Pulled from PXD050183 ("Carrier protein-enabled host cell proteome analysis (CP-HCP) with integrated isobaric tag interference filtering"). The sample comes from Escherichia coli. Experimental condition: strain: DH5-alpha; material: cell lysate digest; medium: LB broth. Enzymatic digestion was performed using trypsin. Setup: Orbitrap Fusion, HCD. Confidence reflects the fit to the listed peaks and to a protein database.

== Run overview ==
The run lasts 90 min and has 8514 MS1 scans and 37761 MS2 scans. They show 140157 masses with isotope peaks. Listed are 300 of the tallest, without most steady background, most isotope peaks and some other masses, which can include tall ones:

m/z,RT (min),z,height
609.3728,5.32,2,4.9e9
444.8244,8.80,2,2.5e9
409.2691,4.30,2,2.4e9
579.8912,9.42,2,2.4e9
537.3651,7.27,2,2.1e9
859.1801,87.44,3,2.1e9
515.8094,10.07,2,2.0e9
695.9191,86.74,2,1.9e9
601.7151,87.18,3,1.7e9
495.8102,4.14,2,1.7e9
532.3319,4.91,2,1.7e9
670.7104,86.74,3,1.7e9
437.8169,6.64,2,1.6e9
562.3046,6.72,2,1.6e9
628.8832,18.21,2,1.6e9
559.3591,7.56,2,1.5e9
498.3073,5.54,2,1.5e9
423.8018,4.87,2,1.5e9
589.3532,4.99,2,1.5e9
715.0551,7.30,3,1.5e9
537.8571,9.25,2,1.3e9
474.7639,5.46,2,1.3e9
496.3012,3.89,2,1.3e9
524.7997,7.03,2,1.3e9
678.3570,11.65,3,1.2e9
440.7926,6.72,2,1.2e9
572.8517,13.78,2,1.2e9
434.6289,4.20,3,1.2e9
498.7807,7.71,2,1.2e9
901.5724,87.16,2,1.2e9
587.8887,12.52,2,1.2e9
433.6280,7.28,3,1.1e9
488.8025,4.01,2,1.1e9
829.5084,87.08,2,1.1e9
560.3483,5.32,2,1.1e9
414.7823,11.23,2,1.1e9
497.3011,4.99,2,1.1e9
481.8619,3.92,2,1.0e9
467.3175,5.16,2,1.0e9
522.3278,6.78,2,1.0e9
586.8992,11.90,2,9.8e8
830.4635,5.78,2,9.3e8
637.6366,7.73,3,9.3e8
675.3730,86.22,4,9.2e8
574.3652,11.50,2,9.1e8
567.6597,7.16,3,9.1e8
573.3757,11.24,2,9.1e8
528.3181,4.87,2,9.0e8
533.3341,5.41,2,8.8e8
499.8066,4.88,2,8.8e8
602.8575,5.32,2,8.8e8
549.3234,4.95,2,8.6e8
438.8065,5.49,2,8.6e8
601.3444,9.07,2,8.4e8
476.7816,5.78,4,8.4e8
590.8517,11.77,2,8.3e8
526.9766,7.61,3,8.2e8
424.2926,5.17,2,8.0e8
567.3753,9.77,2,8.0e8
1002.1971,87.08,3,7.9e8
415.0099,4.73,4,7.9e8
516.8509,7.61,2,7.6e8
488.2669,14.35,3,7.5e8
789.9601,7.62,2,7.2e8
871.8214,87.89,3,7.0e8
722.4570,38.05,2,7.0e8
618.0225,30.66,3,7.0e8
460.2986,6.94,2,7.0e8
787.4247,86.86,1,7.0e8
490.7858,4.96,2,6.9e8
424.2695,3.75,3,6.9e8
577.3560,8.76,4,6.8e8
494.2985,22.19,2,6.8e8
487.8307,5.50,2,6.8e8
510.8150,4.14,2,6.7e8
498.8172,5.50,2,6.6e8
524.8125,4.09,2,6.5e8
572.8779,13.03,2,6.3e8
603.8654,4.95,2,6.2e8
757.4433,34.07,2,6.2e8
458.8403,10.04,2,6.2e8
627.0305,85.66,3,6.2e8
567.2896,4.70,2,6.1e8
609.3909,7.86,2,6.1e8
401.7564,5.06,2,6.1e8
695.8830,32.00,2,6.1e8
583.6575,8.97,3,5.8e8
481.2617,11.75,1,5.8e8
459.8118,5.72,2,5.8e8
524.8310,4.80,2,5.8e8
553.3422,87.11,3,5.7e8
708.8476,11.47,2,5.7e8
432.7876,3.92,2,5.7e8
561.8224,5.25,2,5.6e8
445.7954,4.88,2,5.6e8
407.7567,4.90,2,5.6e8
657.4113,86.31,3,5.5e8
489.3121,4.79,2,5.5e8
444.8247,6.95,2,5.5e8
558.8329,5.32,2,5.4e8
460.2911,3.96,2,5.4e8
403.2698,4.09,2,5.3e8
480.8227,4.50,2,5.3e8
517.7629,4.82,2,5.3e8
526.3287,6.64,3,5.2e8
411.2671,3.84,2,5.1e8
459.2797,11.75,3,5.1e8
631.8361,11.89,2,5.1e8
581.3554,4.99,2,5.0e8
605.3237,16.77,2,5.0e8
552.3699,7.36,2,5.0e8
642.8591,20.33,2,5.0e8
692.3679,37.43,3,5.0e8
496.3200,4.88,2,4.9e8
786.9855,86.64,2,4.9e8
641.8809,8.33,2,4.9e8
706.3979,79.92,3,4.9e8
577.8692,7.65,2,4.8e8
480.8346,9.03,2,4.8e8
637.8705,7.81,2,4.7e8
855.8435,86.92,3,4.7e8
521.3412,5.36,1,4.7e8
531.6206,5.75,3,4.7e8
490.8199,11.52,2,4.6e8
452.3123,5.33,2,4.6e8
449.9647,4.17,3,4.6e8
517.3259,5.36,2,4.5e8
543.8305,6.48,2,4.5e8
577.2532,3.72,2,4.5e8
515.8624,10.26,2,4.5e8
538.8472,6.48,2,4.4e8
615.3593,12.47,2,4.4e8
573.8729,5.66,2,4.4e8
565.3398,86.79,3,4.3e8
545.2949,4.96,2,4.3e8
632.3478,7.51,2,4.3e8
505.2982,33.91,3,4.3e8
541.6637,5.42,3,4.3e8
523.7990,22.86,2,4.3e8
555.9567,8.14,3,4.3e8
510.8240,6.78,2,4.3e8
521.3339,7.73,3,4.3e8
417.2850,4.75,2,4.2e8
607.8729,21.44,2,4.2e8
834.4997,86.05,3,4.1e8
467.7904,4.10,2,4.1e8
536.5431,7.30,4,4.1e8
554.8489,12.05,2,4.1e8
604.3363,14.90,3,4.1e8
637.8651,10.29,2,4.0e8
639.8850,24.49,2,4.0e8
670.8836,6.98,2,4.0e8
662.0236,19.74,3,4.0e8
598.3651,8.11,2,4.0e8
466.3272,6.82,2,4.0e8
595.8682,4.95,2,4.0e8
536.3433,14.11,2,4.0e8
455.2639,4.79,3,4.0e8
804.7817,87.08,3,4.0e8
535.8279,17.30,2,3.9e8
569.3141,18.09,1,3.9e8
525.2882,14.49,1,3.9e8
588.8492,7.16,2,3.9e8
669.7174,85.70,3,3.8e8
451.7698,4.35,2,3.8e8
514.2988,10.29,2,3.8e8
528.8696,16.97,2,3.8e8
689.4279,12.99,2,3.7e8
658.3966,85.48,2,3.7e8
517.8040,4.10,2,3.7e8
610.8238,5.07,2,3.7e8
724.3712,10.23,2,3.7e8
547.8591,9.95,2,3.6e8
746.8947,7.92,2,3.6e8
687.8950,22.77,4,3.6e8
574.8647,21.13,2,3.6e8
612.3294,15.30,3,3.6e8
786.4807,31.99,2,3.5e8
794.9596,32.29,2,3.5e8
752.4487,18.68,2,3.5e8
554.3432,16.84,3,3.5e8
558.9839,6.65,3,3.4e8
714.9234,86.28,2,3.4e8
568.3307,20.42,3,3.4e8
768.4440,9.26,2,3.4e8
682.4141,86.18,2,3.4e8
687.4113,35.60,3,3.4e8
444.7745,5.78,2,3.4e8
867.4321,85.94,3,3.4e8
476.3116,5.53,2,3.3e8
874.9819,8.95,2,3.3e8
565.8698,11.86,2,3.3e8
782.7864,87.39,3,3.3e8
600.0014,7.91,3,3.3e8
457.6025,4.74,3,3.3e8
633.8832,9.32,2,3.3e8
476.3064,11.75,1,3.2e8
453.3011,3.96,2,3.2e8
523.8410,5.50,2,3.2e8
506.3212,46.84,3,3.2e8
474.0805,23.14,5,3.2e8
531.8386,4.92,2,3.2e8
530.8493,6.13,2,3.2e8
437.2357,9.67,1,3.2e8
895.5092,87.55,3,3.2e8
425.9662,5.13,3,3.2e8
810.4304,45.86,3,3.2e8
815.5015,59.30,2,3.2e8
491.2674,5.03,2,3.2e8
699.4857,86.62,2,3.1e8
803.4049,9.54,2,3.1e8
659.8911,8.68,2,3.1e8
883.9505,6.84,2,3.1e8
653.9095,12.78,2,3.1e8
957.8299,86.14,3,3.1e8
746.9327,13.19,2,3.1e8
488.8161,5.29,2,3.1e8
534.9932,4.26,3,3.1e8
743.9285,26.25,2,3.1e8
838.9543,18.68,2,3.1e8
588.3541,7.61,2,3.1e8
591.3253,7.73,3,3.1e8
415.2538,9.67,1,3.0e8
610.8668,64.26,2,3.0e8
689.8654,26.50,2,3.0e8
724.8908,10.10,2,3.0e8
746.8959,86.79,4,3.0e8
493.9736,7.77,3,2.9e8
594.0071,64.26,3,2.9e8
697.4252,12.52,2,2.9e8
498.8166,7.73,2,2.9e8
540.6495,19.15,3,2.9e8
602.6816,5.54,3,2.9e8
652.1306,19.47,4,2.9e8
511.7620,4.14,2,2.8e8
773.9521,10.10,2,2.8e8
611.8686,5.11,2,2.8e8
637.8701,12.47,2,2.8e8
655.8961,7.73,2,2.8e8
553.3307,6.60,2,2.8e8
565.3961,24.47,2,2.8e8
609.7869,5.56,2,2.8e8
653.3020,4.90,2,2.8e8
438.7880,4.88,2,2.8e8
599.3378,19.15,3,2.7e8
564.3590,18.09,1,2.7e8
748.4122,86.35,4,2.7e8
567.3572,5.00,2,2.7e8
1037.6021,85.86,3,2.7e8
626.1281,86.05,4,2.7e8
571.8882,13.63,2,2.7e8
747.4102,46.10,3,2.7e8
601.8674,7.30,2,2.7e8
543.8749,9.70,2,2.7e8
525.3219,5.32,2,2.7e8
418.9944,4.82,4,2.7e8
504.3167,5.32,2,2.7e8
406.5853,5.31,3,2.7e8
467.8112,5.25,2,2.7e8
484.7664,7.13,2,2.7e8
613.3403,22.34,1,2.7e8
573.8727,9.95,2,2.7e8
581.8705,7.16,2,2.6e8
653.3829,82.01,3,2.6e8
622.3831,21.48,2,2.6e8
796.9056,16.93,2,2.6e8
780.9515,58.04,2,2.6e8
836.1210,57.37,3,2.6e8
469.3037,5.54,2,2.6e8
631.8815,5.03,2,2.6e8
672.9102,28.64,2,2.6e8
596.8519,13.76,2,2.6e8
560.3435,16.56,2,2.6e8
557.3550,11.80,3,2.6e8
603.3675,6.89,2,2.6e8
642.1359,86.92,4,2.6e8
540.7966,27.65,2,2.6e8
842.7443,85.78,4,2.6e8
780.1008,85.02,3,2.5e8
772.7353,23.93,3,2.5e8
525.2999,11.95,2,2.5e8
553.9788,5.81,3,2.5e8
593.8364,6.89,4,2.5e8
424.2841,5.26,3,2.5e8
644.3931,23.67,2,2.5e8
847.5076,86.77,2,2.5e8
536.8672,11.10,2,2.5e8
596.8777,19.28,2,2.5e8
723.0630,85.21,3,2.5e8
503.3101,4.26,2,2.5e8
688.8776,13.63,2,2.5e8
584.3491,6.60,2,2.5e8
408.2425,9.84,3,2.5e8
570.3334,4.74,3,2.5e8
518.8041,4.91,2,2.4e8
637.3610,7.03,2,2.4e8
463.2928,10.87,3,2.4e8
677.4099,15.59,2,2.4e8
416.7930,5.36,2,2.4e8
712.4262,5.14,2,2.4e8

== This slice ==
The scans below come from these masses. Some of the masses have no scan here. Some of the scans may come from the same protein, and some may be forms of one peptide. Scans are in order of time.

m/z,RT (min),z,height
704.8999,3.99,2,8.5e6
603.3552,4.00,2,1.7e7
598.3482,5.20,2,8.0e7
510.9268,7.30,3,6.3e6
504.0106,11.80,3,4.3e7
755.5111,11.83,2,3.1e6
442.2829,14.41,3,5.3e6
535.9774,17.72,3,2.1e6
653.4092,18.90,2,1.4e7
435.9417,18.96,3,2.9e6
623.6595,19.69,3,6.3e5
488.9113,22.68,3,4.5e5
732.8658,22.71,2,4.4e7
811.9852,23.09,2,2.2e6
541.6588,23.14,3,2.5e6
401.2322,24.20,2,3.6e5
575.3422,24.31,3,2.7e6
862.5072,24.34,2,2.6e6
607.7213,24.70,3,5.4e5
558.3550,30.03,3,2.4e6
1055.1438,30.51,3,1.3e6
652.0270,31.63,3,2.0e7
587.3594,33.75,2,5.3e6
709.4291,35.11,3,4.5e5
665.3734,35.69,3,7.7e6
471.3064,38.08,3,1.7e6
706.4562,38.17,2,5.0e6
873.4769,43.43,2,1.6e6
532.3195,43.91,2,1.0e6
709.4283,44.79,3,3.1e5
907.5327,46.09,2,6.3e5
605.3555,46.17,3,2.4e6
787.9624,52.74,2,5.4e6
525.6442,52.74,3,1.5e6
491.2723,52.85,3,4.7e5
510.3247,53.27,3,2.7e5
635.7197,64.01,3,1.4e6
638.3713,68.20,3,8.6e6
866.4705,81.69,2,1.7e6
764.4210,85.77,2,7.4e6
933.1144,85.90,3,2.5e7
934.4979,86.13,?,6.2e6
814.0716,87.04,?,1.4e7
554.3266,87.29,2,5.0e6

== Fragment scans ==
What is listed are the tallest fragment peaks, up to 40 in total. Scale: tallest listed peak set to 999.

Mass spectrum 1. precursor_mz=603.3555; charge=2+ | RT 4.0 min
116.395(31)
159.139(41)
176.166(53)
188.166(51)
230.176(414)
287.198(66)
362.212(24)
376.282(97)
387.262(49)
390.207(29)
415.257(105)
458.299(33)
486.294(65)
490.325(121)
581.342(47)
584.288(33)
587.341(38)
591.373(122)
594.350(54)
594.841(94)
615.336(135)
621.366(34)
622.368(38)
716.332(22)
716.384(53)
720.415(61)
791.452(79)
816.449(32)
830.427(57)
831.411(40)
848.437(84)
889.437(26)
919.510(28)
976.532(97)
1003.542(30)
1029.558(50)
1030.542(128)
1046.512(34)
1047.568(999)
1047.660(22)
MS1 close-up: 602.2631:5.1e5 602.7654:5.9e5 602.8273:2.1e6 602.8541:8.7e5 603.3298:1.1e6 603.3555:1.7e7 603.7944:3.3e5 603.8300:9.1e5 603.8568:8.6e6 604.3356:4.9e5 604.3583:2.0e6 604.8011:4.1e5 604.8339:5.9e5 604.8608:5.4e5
Peak labels: 376.282 y1, 490.325 y2, 591.373 y3, 720.415 y4, 791.452 y5, 919.510 y6, 287.198 b1, 415.257 b2, 486.294 b3, 615.336 b4, 716.384 b5, 830.427 b6, 387.262 a2, 458.299 a3, 587.341 a4, 594.350 precursor-H2O²⁺, 594.841 precursor-NH3²⁺
Peptide call: [TMT6plex]-GQAETNK[TMT6plex]
Conf.: confident, 99%

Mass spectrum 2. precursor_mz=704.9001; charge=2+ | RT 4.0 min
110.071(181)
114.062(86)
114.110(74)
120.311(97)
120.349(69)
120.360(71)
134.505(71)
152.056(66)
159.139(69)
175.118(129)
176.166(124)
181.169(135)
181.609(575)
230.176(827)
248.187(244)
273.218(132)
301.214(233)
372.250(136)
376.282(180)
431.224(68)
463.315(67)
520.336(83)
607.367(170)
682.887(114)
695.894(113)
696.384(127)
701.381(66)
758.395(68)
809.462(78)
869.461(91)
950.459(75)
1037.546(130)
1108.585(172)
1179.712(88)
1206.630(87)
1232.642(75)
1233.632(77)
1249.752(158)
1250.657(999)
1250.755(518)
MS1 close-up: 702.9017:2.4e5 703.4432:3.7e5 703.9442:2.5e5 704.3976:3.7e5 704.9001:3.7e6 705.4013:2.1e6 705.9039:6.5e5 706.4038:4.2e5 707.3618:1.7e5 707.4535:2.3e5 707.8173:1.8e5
Peak labels: 376.282 y1, 463.315 y2, 520.336 y3, 607.367 y4, 809.462 y6, 1037.546 y9, 1108.585 y10, 301.214 b1, 372.250 b2, 701.381 b6, 273.218 a1, 695.894 precursor-H2O²⁺, 696.384 precursor-NH3²⁺
Peptide call: [TMT6plex]-AAGGNTTSGSK[TMT6plex]
Conf.: confident, 99%

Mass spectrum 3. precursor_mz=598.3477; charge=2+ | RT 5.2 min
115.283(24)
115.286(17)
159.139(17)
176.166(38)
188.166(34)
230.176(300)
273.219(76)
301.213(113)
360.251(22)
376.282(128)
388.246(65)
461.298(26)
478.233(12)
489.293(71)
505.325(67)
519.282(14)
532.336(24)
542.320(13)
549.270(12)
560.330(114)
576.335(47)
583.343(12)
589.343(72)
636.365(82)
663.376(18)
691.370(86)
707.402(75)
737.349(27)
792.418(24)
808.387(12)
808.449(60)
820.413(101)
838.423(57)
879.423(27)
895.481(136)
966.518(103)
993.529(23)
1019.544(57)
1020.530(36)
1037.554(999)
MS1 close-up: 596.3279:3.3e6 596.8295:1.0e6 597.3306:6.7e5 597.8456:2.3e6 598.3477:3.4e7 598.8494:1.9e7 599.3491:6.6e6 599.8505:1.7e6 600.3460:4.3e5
Peak labels: 376.282 y1, 505.325 y2, 636.365 y3, 707.402 y4, 808.449 y5, 895.481 y6, 301.213 b1, 388.246 b2, 489.293 b3, 560.330 b4, 691.370 b5, 820.413 b6, 542.320 b4-H2O, 273.219 a1, 360.251 a2, 461.298 a3, 532.336 a4, 663.376 a5, 792.418 a6, 589.343 precursor-H2O²⁺
Peptide call: [TMT6plex]-ASTAMEK[TMT6plex]
Conf.: confident, 99%

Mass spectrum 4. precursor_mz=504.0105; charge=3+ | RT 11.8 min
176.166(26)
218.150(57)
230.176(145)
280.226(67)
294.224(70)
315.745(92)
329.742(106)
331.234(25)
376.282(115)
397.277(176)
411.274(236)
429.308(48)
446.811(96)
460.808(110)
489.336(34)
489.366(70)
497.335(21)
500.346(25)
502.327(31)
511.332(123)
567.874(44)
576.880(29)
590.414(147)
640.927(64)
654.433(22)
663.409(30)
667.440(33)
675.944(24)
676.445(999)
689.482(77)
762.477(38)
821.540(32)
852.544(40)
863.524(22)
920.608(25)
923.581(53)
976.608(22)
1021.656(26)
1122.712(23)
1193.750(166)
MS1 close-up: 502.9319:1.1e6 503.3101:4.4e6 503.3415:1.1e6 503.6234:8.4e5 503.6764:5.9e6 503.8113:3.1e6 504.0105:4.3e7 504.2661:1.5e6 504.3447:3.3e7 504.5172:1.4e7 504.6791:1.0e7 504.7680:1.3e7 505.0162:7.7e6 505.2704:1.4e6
Peak labels: 376.282 y1, 489.366 y2, 590.414 y3, 689.482 y4, 852.544 y5, 923.581 y6, 294.224 b1²⁺, 329.742 b2²⁺, 821.540 b3, 411.274 b3²⁺, 920.608 b4, 460.808 b4²⁺, 1021.656 b5, 511.332 b5²⁺, 567.874 b6²⁺, 502.327 b5-H2O²⁺
Peptide call: [TMT6plex]-K[TMT6plex]AYVTLK[TMT6plex]
Conf.: confident, 99%

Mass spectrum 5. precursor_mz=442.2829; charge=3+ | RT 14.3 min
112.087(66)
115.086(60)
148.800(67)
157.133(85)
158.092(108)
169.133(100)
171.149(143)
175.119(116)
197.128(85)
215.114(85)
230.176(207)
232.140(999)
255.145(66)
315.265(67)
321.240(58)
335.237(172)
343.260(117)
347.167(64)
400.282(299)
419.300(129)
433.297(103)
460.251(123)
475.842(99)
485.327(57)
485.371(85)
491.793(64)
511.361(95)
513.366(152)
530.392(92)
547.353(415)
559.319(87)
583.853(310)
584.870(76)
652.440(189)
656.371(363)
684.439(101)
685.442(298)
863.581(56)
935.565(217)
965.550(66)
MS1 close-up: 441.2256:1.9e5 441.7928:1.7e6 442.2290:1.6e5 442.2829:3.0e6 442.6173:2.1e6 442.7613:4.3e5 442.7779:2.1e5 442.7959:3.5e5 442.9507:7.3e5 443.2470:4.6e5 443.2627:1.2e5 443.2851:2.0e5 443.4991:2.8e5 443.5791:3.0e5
Peak labels: 175.119 y1, 232.140 y2, 347.167 y3, 460.251 y4, 559.319 y5, 656.371 y6, 491.793 y9²⁺, 335.237 b4²⁺, 433.297 b6²⁺, 547.353 b8²⁺, 158.092 y1-NH3, 215.114 y2-NH3, 965.550 y9-NH3, 652.440 b4-NH3, 169.133 int PV-CO, 197.128 int PV, 112.087 immonium R-NH3
Peptide call: [TMT6plex]-IGIRPVIDGR
Conf.: confident, 99%

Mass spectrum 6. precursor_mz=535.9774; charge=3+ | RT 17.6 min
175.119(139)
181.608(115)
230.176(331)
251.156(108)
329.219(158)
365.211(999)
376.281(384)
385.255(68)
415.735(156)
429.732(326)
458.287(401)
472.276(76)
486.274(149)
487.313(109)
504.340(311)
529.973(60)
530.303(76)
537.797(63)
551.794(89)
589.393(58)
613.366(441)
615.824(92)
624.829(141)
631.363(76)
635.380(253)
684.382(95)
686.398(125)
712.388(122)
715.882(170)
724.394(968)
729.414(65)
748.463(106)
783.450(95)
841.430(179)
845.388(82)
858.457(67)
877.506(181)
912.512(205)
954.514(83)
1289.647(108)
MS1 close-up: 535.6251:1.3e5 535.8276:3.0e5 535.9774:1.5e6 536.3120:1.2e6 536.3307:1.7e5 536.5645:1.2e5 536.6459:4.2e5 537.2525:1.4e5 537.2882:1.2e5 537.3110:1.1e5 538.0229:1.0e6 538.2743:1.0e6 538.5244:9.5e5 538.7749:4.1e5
Peak labels: 376.281 y1, 504.340 y2, 635.380 y3, 748.463 y4, 877.506 y5, 631.363 y8²⁺, 251.156 b2²⁺, 729.414 b4, 365.211 b4²⁺, 858.457 b5, 429.732 b5²⁺, 486.274 b6²⁺, 551.794 b7²⁺, 615.824 b8²⁺, 487.313 y2-NH3, 712.388 b4-NH3, 841.430 b5-NH3, 954.514 b6-NH3, 529.973 precursor-H2O³⁺, 530.303 precursor-NH3³⁺
Peptide call: [TMT6plex]-DRIDELMQK[TMT6plex]
Conf.: confident, 99%

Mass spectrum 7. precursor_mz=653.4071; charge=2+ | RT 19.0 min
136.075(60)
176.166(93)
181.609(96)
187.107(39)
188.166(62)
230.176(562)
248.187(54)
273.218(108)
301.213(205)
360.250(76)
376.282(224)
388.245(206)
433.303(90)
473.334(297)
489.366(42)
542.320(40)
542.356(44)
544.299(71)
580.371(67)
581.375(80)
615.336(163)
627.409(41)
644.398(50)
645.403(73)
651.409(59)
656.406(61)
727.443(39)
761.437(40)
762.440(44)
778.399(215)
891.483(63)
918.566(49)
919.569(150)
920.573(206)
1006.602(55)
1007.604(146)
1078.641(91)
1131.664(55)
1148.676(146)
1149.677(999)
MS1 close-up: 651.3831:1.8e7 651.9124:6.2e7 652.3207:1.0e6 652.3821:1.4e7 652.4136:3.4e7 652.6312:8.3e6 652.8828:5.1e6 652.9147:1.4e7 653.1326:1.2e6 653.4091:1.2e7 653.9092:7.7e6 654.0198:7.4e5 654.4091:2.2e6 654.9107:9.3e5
Peak labels: 376.282 y1, 301.213 b1, 542.356 b4, 644.398 precursor-H2O²⁺
Peptide call: [TMT6plex]-AGLAVASMK[TMT6plex]
Conf.: fairly confident, 90%

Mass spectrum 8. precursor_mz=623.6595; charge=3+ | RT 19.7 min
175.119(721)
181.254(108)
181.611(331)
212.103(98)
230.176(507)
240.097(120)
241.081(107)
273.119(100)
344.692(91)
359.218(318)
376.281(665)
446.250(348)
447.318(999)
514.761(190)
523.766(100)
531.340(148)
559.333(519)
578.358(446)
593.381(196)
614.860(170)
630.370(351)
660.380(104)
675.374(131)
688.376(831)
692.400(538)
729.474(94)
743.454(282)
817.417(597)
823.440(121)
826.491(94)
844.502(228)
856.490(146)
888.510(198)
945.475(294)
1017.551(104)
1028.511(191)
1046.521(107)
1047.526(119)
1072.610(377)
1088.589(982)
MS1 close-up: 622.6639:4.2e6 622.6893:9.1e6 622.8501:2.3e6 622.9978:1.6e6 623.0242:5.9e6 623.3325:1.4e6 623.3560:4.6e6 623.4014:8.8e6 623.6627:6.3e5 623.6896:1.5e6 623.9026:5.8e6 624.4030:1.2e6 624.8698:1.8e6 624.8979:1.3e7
Peak labels: 376.281 y1, 447.318 y2, 578.358 y3, 692.400 y4, 823.440 y5, 359.218 b1, 446.250 b2, 559.333 b3, 688.376 b4, 817.417 b5, 945.475 b6, 1046.521 b7, 675.374 y4-NH3, 1028.511 b7-H2O, 531.340 a3, 660.380 a4, 1047.526 b7 13C
Peptide call: [TMT6plex]-ESLEEQTMNMAK[TMT6plex]
Conf.: confident, 99%

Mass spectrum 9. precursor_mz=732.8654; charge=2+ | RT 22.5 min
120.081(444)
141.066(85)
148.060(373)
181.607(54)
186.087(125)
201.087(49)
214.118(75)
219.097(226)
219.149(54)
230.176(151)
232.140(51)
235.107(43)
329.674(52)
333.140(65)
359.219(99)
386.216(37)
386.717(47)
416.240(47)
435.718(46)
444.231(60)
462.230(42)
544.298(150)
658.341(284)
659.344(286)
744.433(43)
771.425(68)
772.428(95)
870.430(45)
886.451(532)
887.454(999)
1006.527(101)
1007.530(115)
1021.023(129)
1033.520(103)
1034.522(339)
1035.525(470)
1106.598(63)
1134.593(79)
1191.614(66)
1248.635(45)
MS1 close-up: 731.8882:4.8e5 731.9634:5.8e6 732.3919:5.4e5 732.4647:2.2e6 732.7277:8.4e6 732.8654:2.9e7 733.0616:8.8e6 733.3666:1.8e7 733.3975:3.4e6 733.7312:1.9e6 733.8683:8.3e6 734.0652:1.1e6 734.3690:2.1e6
Peak labels: 148.060 y1, 219.097 y2, 333.140 y4, 359.219 b1, 416.240 b2, 544.298 b3, 658.341 b4, 771.425 b5, 886.451 b6, 1033.520 b7, 201.087 y2-H2O, 186.087 int GGA, 214.118 int VGG, 120.081 immonium F
Peptide call: [TMT6plex]-EGQNLDFVGGAE
Conf.: confident, 99%

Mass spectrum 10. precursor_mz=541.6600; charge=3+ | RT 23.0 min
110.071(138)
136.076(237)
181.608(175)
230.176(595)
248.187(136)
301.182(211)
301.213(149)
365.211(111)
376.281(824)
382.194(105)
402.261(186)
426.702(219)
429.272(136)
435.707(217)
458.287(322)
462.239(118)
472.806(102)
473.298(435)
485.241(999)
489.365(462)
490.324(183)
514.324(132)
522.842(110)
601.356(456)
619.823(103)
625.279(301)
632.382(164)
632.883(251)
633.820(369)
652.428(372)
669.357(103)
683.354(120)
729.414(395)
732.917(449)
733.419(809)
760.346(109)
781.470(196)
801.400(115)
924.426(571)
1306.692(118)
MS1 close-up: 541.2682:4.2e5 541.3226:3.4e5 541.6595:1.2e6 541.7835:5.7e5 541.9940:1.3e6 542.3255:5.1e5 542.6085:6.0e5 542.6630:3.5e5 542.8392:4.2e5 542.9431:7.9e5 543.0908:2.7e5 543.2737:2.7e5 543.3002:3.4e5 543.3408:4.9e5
Peak labels: 376.281 y1, 489.365 y2, 652.428 y3, 781.470 y4, 301.213 b1, 402.261 b2, 473.298 b3, 601.356 b4, 729.414 b5, 136.076 immonium Y
Peptide call: [TMT6plex]-ATAQQLEYLK[TMT6plex]
Conf.: confident, 99%

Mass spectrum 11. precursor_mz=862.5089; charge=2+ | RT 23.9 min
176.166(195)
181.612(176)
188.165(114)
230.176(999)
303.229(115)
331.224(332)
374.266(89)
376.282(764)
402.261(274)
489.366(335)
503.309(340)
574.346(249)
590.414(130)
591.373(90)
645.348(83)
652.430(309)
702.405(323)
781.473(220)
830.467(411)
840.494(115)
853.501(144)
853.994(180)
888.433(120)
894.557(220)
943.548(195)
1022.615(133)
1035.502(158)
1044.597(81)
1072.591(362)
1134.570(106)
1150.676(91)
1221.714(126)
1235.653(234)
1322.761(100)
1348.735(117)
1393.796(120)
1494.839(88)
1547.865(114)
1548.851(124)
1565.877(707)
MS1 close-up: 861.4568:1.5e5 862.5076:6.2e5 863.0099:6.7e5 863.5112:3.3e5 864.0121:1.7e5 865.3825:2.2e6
Against scan 10, the neutral mass is about 101.05 Da heavier. The peaks in common include that scan's y1, y2, y3 and y4. Moved by the same mass: scan 10's b1 to 402.261 (b2 here), b2 to 503.309 (b3 here), b3 to 574.346 (b4 here), b4 to 702.405 (b5 here), b5 to 830.467 (b6 here).
Peak labels: 376.282 y1, 489.366 y2, 652.430 y3, 781.473 y4, 894.557 y5, 1022.615 y6, 1150.676 y7, 1221.714 y8, 1322.761 y9, 1393.796 y10, 331.224 b1, 402.261 b2, 503.309 b3, 574.346 b4, 702.405 b5, 830.467 b6, 943.548 b7, 1072.591 b8, 1235.653 b9, 1348.735 b10, 303.229 a1, 374.266 a2, 1044.597 a8, 853.501 precursor-H2O²⁺, 853.994 precursor-NH3²⁺
Peptide call: [TMT6plex]-TATAQQLEYLK[TMT6plex]
Conf.: confident, 99%

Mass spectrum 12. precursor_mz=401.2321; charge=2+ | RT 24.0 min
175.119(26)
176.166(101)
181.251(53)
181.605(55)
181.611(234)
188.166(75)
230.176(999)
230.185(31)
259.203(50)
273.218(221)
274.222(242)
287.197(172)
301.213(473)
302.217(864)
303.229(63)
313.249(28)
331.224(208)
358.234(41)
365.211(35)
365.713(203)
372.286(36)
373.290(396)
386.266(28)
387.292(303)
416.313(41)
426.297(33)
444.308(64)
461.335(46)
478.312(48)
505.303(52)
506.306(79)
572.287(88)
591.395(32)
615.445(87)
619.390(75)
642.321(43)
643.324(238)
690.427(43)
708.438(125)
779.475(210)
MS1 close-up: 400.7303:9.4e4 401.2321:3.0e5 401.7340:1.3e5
Peak labels: no ion series assigned
Peptide call: no reliable match

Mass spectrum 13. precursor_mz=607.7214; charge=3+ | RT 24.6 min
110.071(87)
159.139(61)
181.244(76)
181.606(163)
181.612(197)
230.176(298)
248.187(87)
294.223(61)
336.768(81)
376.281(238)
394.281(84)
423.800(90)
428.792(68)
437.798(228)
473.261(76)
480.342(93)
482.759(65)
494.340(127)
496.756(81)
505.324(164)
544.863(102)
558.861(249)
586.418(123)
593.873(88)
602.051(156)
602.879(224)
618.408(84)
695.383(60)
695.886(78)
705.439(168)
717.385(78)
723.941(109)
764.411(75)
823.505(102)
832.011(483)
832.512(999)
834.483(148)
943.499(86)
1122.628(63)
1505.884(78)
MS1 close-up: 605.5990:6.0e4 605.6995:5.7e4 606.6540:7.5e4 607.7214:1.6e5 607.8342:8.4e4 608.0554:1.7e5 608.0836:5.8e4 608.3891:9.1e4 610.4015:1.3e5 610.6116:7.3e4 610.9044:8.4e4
Peak labels: 376.281 y1, 505.324 y2, 618.408 y3, 705.439 y4, 834.483 y5, 294.223 b1²⁺, 394.281 b3²⁺, 437.798 b4²⁺, 494.340 b5²⁺, 558.861 b6²⁺, 428.792 b4-H2O²⁺, 593.873 b7-NH3²⁺, 602.051 precursor-NH3³⁺
Peptide call: [TMT6plex]-K[TMT6plex]ISSLESLEK[TMT6plex]
Conf.: confident, 99%

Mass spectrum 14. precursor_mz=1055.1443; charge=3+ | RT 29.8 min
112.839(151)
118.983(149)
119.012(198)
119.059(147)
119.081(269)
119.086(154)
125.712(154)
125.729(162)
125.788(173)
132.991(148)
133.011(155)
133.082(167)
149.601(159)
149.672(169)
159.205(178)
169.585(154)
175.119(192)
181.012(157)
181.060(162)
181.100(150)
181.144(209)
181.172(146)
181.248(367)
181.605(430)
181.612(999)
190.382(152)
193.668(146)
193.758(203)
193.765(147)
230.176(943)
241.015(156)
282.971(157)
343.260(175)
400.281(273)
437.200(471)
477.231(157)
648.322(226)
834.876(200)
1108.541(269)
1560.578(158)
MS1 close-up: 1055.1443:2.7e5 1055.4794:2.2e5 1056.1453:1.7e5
Peak labels: 175.119 y1, 437.200 y3, 648.322 y8²⁺, 834.876 y11²⁺, 343.260 b1, 400.281 b2, 1108.541 b8
Peptide call: [TMT6plex]-LGLSYDDDEEEEEDEK[TMT6plex]QEDMMR
Conf.: fairly confident, 90%

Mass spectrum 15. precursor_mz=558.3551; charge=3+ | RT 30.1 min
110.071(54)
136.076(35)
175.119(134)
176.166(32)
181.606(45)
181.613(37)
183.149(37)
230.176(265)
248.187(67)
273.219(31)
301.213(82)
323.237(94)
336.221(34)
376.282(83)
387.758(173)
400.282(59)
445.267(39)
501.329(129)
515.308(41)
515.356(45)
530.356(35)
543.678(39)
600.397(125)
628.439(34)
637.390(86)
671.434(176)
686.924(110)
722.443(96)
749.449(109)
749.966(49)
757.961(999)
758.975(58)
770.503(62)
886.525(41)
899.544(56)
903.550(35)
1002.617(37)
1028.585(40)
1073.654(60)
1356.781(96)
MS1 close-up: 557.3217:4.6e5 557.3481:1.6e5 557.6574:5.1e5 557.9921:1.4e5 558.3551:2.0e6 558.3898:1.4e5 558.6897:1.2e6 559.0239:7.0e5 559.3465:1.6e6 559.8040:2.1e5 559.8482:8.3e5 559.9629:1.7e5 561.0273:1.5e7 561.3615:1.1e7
Peak labels: 175.119 y1, 323.237 y3²⁺, 387.758 y4²⁺, 903.550 y5, 686.924 y10²⁺, 301.213 b1, 770.503 b6, 899.544 b7, 1028.585 b8, 749.966 b10²⁺, 628.439 y3-NH3, 886.525 y5-NH3, 600.397 int EK[TMT6plex]L
Peptide call: [TMT6plex]-ATAALLT[Formyl]EK[TMT6plex]LR
Conf.: fairly confident, 90%

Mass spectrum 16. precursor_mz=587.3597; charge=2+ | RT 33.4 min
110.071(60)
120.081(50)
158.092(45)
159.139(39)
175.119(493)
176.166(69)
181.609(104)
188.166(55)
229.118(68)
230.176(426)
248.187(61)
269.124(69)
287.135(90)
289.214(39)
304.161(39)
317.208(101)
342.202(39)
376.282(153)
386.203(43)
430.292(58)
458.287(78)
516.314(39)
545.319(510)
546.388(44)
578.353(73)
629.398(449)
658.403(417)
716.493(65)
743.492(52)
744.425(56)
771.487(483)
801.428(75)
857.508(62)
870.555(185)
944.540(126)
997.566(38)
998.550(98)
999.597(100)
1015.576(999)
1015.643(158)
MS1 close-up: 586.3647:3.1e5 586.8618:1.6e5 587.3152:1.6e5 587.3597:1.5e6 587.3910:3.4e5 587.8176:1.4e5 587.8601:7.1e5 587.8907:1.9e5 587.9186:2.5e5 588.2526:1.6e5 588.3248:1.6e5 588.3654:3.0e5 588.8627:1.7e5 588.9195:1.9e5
Peak labels: 175.119 y1, 304.161 y2, 516.314 y4, 629.398 y5, 744.425 y6, 857.508 y7, 317.208 b1, 430.292 b2, 545.319 b3, 658.403 b4, 771.487 b5, 870.555 b6, 999.597 b7, 158.092 y1-NH3, 287.135 y2-NH3, 386.203 y3-NH3, 743.492 a5, 578.353 precursor-H2O²⁺, 229.118 int ID, 342.202 int IDL
Peptide call: [TMT6plex]-SIDLLVER
Conf.: confident, 99%

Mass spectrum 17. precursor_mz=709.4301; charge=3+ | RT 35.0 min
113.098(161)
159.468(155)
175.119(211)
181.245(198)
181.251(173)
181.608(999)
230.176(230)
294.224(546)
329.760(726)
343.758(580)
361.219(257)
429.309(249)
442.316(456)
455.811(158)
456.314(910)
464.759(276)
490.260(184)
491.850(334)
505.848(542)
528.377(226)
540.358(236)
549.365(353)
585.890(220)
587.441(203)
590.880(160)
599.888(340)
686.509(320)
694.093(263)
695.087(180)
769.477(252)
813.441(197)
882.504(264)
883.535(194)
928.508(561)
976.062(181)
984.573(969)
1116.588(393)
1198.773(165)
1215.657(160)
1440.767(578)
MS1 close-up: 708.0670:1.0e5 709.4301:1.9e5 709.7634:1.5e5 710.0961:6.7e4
Peak labels: 175.119 y1, 361.219 y3, 490.260 y4, 928.508 y8, 464.759 y8²⁺, 1116.588 y10, 1215.657 y11, 1440.767 y13, 587.441 b1, 294.224 b1²⁺, 686.509 b2, 343.758 b2²⁺, 456.314 b4²⁺, 505.848 b5²⁺, 549.365 b6²⁺, 1198.773 b7, 599.888 b7²⁺, 769.477 b10²⁺, 883.535 b12²⁺, 813.441 y7-H2O, 540.358 b6-H2O²⁺, 590.880 b7-H2O²⁺
Peptide call: [TMT6plex]-K[TMT6plex]VPQVSTPT[Formyl]LVEVSR
Conf.: fairly confident, 85%

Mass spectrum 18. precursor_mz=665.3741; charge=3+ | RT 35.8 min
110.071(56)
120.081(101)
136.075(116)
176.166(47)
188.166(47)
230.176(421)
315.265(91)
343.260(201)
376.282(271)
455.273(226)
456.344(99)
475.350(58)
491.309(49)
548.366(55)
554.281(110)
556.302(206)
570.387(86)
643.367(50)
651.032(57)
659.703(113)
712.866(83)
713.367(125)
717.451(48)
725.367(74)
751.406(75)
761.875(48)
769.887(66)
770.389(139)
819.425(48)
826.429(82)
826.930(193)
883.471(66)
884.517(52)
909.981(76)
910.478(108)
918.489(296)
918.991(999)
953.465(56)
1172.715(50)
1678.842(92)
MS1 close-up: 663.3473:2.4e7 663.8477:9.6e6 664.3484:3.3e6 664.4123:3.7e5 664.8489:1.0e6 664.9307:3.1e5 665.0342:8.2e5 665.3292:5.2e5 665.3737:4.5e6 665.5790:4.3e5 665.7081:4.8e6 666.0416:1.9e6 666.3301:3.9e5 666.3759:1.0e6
Peak labels: no ion series assigned
Peptide call: not identified

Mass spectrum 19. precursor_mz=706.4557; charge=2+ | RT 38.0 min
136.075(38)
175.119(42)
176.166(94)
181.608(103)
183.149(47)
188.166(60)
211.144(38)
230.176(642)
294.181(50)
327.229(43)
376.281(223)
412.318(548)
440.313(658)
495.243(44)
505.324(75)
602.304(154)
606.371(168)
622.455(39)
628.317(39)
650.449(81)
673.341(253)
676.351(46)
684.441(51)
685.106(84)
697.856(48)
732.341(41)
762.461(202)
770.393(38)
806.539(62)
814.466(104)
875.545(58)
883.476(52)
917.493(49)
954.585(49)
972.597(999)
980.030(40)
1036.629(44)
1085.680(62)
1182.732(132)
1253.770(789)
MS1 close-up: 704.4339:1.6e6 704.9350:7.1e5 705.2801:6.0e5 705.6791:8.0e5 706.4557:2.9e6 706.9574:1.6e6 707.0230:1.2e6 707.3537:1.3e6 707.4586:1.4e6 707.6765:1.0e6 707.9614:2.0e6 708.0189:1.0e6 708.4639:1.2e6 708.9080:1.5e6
Peak labels: 376.281 y1, 505.324 y2, 606.371 y3, 762.461 y5, 875.545 y6, 972.597 y7, 1085.680 y8, 327.229 b1, 440.313 b2, 650.449 b4, 806.539 b6, 1036.629 b8, 954.585 y7-H2O, 412.318 a2, 622.455 a4, 183.149 int IP-CO, 211.144 int IP
Peptide call: [TMT6plex]-PIPLGVTEK[TMT6plex]
Conf.: confident, 99%

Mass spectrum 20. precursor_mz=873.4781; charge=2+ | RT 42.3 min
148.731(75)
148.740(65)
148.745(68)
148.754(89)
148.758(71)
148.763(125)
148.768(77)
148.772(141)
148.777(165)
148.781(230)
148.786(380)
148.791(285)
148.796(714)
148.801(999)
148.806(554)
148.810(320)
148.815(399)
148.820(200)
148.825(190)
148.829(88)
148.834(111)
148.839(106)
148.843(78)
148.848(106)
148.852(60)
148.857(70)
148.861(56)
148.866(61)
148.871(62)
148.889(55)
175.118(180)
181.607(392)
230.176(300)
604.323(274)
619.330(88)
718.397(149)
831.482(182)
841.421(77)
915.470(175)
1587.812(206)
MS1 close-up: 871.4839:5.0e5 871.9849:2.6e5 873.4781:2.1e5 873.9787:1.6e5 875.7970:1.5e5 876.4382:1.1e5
Peak labels: 175.118 y1, 604.323 y5, 915.470 y8, 619.330 b4, 718.397 b5, 831.482 b6
Peptide call: [TMT6plex]-NTSSVIPVDGLC[Carbamidomethyl]VR
Conf.: leaning, 80%

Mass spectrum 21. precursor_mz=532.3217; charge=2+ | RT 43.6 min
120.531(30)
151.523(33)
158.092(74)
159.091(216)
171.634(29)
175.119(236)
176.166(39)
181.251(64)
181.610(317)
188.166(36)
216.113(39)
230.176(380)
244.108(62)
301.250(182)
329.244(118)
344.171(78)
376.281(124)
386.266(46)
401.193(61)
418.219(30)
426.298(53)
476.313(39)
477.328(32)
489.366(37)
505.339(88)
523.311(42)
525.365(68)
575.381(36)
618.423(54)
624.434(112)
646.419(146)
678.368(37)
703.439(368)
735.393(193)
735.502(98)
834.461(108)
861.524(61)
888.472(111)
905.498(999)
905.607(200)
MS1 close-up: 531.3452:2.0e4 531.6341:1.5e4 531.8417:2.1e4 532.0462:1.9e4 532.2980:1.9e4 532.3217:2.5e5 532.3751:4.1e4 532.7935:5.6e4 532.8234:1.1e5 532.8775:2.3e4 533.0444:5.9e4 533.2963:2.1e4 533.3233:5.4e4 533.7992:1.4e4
Peak labels: 175.119 y1, 418.219 y3, 678.368 y5, 735.393 y6, 329.244 b1, 386.266 b2, 646.419 b4, 703.439 b5, 158.092 y1-NH3, 344.171 y2-NH3, 401.193 y3-NH3, 301.250 a1, 505.339 a3, 618.423 a4, 523.311 precursor-H2O²⁺, 159.091 immonium W
Peptide call: [TMT6plex]-VGFIGWR
Conf.: fairly confident, 95%

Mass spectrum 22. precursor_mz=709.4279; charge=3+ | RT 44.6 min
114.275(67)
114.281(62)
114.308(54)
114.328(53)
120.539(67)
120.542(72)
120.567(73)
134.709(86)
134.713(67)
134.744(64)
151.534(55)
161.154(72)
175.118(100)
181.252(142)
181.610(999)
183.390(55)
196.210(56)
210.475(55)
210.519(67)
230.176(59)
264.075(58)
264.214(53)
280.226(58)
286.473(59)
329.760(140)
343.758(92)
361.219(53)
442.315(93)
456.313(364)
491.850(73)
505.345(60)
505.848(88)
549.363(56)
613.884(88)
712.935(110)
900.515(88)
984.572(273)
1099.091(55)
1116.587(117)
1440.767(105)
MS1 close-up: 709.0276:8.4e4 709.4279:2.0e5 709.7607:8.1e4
Same precursor as scan 17, but 10 min later. A modification may sit on another residue here, which would move the fragments between the two sites. Shared peaks include that scan's b2²⁺, b4²⁺, b5²⁺, b6²⁺, y1, y3, y10 and y13.
Peak labels: 175.118 y1, 361.219 y3, 900.515 y8, 1116.587 y10, 1440.767 y13, 343.758 b2²⁺, 456.313 b4²⁺, 505.848 b5²⁺, 549.363 b6²⁺, 613.884 b7²⁺, 712.935 b9²⁺
Peptide call: [TMT6plex]-K[TMT6plex]VPQVST[Formyl]PTLVEVSR
Conf.: leaning, 75%
Alternatives: [TMT6plex]-K[TMT6plex]VPQVS[Formyl]TPTLVEVSR (doubtful, 10%)

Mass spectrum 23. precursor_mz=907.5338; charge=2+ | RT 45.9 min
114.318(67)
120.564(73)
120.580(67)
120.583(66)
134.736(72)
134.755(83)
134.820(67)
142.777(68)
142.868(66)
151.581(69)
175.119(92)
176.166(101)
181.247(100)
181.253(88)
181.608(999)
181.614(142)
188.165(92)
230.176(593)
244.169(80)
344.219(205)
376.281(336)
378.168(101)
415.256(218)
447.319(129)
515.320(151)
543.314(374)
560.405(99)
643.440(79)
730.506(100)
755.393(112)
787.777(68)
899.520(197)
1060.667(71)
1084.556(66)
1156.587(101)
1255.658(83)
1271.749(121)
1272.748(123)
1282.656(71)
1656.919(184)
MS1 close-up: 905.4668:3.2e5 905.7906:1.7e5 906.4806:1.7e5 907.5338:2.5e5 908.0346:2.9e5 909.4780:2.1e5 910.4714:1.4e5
Peak labels: 376.281 y1, 447.319 y2, 560.405 y3, 730.506 y5, 1271.749 y10, 344.219 b1, 415.256 b2, 543.314 b3, 755.393 b5, 1084.556 b8, 515.320 a3, 1272.748 y10 13C
Peptide call: [TMT6plex]-NAQPDTLDAVLAK[TMT6plex]
Conf.: confident, 99%

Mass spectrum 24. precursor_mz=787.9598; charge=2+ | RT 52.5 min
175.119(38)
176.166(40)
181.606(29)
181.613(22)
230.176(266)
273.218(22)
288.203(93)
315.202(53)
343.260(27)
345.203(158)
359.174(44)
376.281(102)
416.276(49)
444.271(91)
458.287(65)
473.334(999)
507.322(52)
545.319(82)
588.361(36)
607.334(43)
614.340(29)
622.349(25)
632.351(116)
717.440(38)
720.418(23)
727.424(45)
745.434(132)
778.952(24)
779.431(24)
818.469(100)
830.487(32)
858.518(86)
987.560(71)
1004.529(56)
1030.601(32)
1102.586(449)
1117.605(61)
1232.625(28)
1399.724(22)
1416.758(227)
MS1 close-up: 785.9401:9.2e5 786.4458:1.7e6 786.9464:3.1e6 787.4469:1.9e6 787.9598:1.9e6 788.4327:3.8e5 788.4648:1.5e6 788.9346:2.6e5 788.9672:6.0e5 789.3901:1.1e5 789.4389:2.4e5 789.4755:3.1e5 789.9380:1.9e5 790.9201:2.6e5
Peak labels: 376.281 y1, 473.334 y2, 588.361 y3, 830.487 y5, 1030.601 y7, 345.203 b1, 444.271 b2, 545.319 b3, 632.351 b4, 745.434 b5, 858.518 b6, 987.560 b7, 1102.586 b8, 614.340 b4-H2O, 727.424 b5-H2O, 416.276 a2, 717.440 a5, 778.952 precursor-H2O²⁺
Peptide call: [TMT6plex]-DVTSLLEDPK[TMT6plex]
Conf.: confident, 99%

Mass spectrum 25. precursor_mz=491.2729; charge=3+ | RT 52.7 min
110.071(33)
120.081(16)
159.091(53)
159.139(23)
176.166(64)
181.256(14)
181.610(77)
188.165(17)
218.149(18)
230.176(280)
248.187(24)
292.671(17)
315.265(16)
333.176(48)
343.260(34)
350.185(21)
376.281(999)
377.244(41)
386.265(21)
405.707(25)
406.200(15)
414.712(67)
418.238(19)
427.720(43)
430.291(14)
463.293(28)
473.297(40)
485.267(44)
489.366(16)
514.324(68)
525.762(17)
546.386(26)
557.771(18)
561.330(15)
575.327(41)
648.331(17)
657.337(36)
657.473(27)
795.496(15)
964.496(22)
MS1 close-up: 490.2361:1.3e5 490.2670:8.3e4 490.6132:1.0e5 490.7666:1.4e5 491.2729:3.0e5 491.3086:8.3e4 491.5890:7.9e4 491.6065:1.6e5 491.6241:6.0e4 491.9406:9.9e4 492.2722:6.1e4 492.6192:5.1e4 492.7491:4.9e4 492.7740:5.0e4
Peak labels: no ion series assigned
Peptide call: unidentified

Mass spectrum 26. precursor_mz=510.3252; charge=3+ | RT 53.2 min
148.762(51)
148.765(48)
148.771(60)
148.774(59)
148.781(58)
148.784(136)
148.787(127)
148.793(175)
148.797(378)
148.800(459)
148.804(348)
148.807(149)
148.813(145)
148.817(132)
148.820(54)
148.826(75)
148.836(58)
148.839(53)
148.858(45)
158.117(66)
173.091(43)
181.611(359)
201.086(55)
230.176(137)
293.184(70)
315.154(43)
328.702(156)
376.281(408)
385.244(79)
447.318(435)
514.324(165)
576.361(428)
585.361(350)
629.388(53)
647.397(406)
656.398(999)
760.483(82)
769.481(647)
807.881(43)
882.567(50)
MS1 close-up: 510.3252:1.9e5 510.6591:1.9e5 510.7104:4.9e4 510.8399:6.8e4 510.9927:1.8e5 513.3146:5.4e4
Peak labels: no ion series assigned
Peptide call: no confident match

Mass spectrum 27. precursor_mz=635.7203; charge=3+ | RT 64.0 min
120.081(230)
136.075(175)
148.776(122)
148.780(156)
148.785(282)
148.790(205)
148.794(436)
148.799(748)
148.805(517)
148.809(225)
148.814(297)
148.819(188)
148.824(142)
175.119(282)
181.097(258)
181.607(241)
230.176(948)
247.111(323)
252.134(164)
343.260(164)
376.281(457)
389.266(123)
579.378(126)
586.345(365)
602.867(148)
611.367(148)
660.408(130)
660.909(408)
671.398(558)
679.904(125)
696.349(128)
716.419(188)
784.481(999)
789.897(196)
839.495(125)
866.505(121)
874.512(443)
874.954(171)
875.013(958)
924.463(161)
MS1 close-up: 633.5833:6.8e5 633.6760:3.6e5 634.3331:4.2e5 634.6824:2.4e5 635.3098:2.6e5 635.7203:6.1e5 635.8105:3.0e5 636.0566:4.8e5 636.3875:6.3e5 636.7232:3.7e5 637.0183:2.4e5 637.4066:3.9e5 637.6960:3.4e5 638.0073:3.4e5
Peak labels: 175.119 y1, 660.408 y9²⁺, 343.260 b1, 586.345 b3, 120.081 immonium F, 136.075 immonium Y
Peptide call: [TMT6plex]-IQDYPK[TMT6plex]PGILFR
Conf.: doubtful, 30%

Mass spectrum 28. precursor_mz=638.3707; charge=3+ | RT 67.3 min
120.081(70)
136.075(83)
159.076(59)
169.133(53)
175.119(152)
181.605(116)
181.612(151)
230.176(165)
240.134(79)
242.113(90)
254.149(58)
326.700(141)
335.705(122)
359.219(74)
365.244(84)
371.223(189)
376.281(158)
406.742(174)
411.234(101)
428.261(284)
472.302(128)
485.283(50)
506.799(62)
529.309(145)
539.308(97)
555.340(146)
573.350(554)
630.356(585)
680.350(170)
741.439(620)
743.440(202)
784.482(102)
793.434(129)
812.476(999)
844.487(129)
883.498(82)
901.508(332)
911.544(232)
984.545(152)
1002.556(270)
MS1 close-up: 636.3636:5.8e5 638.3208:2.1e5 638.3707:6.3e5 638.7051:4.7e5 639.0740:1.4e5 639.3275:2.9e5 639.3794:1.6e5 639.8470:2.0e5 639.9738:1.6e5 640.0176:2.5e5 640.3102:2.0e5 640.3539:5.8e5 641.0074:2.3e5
Peak labels: 175.119 y1, 428.261 y4, 529.309 y5, 630.356 y6, 743.440 y7, 844.487 y8, 901.508 y9, 1002.556 y10, 472.302 b2, 573.350 b3, 741.439 b5, 812.476 b6, 911.544 b7, 411.234 y4-NH3, 883.498 y9-H2O, 984.545 y10-H2O, 555.340 b3-H2O, 784.482 a6, 159.076 int TG, 240.134 int PAA, 254.149 int PVG
Peptide call: [TMT6plex]-ELTPAAVTGTLTTPVGR
Conf.: confident, 99%

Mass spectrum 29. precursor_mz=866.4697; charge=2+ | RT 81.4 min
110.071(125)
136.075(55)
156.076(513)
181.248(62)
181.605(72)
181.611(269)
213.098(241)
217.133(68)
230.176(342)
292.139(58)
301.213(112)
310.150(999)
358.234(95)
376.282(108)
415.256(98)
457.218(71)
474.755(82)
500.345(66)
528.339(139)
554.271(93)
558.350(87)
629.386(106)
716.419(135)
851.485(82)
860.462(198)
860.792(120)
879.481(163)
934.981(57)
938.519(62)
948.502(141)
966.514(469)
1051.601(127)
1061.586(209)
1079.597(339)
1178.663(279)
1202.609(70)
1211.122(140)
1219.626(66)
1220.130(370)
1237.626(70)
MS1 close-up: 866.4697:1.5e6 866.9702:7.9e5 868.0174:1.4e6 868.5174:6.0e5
Peak labels: 156.076 y1, 213.098 y2, 310.150 y3, 457.218 y4, 554.271 y5, 358.234 b1, 415.256 b2, 528.339 b3, 629.386 b4, 716.419 b5, 879.481 b6, 966.514 b7, 1079.597 b8, 1178.663 b9, 292.139 y3-H2O, 948.502 b7-H2O, 1061.586 b8-H2O, 500.345 a3, 851.485 a6, 938.519 a7, 1051.601 a8, 110.071 immonium H, 136.075 immonium Y
Peptide call: [TMT6plex]-QGITSYSLVPFPGH
Conf.: confident, 99%

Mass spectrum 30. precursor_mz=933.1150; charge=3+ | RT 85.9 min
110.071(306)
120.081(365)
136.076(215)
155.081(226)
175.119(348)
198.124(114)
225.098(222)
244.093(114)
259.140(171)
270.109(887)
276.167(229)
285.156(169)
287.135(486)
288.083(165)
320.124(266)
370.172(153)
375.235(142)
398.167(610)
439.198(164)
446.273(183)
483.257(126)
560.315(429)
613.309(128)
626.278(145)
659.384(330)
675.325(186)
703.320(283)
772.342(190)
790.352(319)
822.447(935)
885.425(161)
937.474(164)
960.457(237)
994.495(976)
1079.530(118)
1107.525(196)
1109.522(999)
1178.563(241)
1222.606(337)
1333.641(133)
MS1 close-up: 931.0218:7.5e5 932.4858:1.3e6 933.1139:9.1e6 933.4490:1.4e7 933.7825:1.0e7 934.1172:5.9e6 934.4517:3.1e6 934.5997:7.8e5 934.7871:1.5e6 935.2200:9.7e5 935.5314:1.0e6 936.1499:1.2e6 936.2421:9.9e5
Peak labels: 175.119 y1, 960.457 y7, 994.495 y17²⁺, 1107.525 b19²⁺, 285.156 int ANV, 110.071 immonium H, 120.081 immonium F, 136.076 immonium Y
Peptide call: [TMT6plex]-SSAMFGVFSGHANVTDGRYVYM[Oxidation]R
Conf.: doubtful, 20%
Alternatives: [TMT6plex]-SSAM[Oxidation]FGVFSGHANVTDGRYVYMR (doubtful, 10%)

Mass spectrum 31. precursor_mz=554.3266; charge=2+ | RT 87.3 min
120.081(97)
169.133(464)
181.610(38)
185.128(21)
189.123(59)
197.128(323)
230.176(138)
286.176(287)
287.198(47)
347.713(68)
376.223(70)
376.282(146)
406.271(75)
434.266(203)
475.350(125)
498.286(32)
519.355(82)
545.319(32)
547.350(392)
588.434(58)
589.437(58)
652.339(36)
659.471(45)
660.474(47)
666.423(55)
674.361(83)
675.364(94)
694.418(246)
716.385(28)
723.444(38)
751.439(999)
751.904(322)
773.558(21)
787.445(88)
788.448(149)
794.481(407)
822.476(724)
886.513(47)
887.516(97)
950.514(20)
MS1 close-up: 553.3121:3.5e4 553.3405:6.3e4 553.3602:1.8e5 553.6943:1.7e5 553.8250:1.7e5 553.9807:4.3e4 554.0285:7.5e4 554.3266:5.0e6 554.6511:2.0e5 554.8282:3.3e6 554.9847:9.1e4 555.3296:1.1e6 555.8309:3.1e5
Peak labels: 189.123 y2, 286.176 y3, 287.198 b1, 434.266 b2, 547.350 b3, 694.418 b4, 751.439 b5, 822.476 b6, 406.271 a2, 519.355 a3, 666.423 a4, 723.444 a5, 794.481 a6, 545.319 precursor-H2O²⁺, 169.133 int PV-CO, 197.128 int PV, 120.081 immonium F
Peptide call: [TMT6plex]-GFLFGAPVA
Conf.: confident, 99%

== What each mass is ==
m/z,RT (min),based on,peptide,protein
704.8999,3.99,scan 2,[TMT6plex]-AAGGNTTSGSK[TMT6plex],yihI
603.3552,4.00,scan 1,[TMT6plex]-GQAETNK[TMT6plex],asd
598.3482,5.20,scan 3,[TMT6plex]-ASTAMEK[TMT6plex],rplW
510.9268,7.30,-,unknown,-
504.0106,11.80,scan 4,[TMT6plex]-K[TMT6plex]AYVTLK[TMT6plex],rplW
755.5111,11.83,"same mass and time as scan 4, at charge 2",[TMT6plex]-K[TMT6plex]AYVTLK[TMT6plex],rplW
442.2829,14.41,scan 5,[TMT6plex]-IGIRPVIDGR,fucI
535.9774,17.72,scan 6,[TMT6plex]-DRIDELMQK[TMT6plex],yihI
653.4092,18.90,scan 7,[TMT6plex]-AGLAVASMK[TMT6plex],fucI
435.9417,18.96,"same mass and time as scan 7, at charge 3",[TMT6plex]-AGLAVASMK[TMT6plex],fucI
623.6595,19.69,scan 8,[TMT6plex]-ESLEEQTMNMAK[TMT6plex],fucI
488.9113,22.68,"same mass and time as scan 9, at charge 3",[TMT6plex]-EGQNLDFVGGAE,rplW
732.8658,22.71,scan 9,[TMT6plex]-EGQNLDFVGGAE,rplW
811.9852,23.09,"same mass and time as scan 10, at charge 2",[TMT6plex]-ATAQQLEYLK[TMT6plex],apt
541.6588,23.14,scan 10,[TMT6plex]-ATAQQLEYLK[TMT6plex],apt
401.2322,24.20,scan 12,unknown,-
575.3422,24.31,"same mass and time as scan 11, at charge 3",[TMT6plex]-TATAQQLEYLK[TMT6plex],apt
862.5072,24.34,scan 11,[TMT6plex]-TATAQQLEYLK[TMT6plex],apt
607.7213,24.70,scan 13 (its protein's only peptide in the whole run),[TMT6plex]-K[TMT6plex]ISSLESLEK[TMT6plex],cnu (rests on one peptide)
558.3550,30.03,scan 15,[TMT6plex]-ATAALLT[Formyl]EK[TMT6plex]LR,fucI
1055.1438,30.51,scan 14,[TMT6plex]-LGLSYDDDEEEEEDEK[TMT6plex]QEDMMR,yihI
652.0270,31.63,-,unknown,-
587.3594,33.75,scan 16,[TMT6plex]-SIDLLVER,apt
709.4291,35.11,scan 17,[TMT6plex]-K[TMT6plex]VPQVSTPT[Formyl]LVEVSR,"ALB of Bos taurus, a contaminant"
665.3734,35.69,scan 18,unknown,-
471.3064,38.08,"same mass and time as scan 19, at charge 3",[TMT6plex]-PIPLGVTEK[TMT6plex],yihI
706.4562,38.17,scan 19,[TMT6plex]-PIPLGVTEK[TMT6plex],yihI
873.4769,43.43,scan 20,[TMT6plex]-NTSSVIPVDGLC[Carbamidomethyl]VR (uncertain),"asd, if the peptide is right"
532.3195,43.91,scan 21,[TMT6plex]-VGFIGWR,asd
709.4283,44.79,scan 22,[TMT6plex]-K[TMT6plex]VPQVST[Formyl]PTLVEVSR (site uncertain),"ALB of Bos taurus, a contaminant"
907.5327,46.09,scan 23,[TMT6plex]-NAQPDTLDAVLAK[TMT6plex],murA
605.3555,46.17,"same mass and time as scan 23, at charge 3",[TMT6plex]-NAQPDTLDAVLAK[TMT6plex],murA
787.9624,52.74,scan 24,[TMT6plex]-DVTSLLEDPK[TMT6plex],apt
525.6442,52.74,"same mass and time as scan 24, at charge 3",[TMT6plex]-DVTSLLEDPK[TMT6plex],apt
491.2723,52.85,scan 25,unknown,-
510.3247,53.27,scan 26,unknown,-
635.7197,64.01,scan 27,[TMT6plex]-IQDYPK[TMT6plex]PGILFR (only a guess),"apt, if the peptide is right"
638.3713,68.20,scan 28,[TMT6plex]-ELTPAAVTGTLTTPVGR,asd
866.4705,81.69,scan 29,[TMT6plex]-QGITSYSLVPFPGH,apt
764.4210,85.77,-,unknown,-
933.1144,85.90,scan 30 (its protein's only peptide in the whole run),[TMT6plex]-SSAMFGVFSGHANVTDGRYVYM[Oxidation]R (only a guess),"Sulfatase (A0A0H3JEF6), if the peptide is right (rests on one peptide)"
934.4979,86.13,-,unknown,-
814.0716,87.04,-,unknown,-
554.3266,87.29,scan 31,[TMT6plex]-GFLFGAPVA,apt

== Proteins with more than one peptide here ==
- Scans 1, 21 and 28: 3 peptides of Aspartate-semialdehyde dehydrogenase (asd, P0A9R0). These scans cover residues 4-10, 245-251 and 315-331 of its 367 residues. Scan 20 may belong here too.
- Scans 2, 6, 14 and 19: 4 peptides of Der GTPase-activating protein YihI (yihI, P0A8H6). These scans cover residues 46-56, 71-79 and 134-164 of its 169 residues.
- Scans 3, 4 and 9: 3 peptides of Large ribosomal subunit protein uL23 (rplW, P0ADZ2). These scans cover residues 20-26 and 82-100 of its 100 residues.
- Scans 5, 7, 8 and 15: 4 peptides of L-fucose isomerase (fucI, Q8X6R5). These scans cover residues 9-18, 24-46 and 165-173 of its 591 residues.
- Scans 10, 11, 16, 24, 29 and 31: 6 peptides of Adenine phosphoribosyltransferase (apt, Q8XD48). These scans cover residues 2-12, 30-39, 44-51, 67-75 and 170-183 of its 183 residues. Scan 27 may belong here too.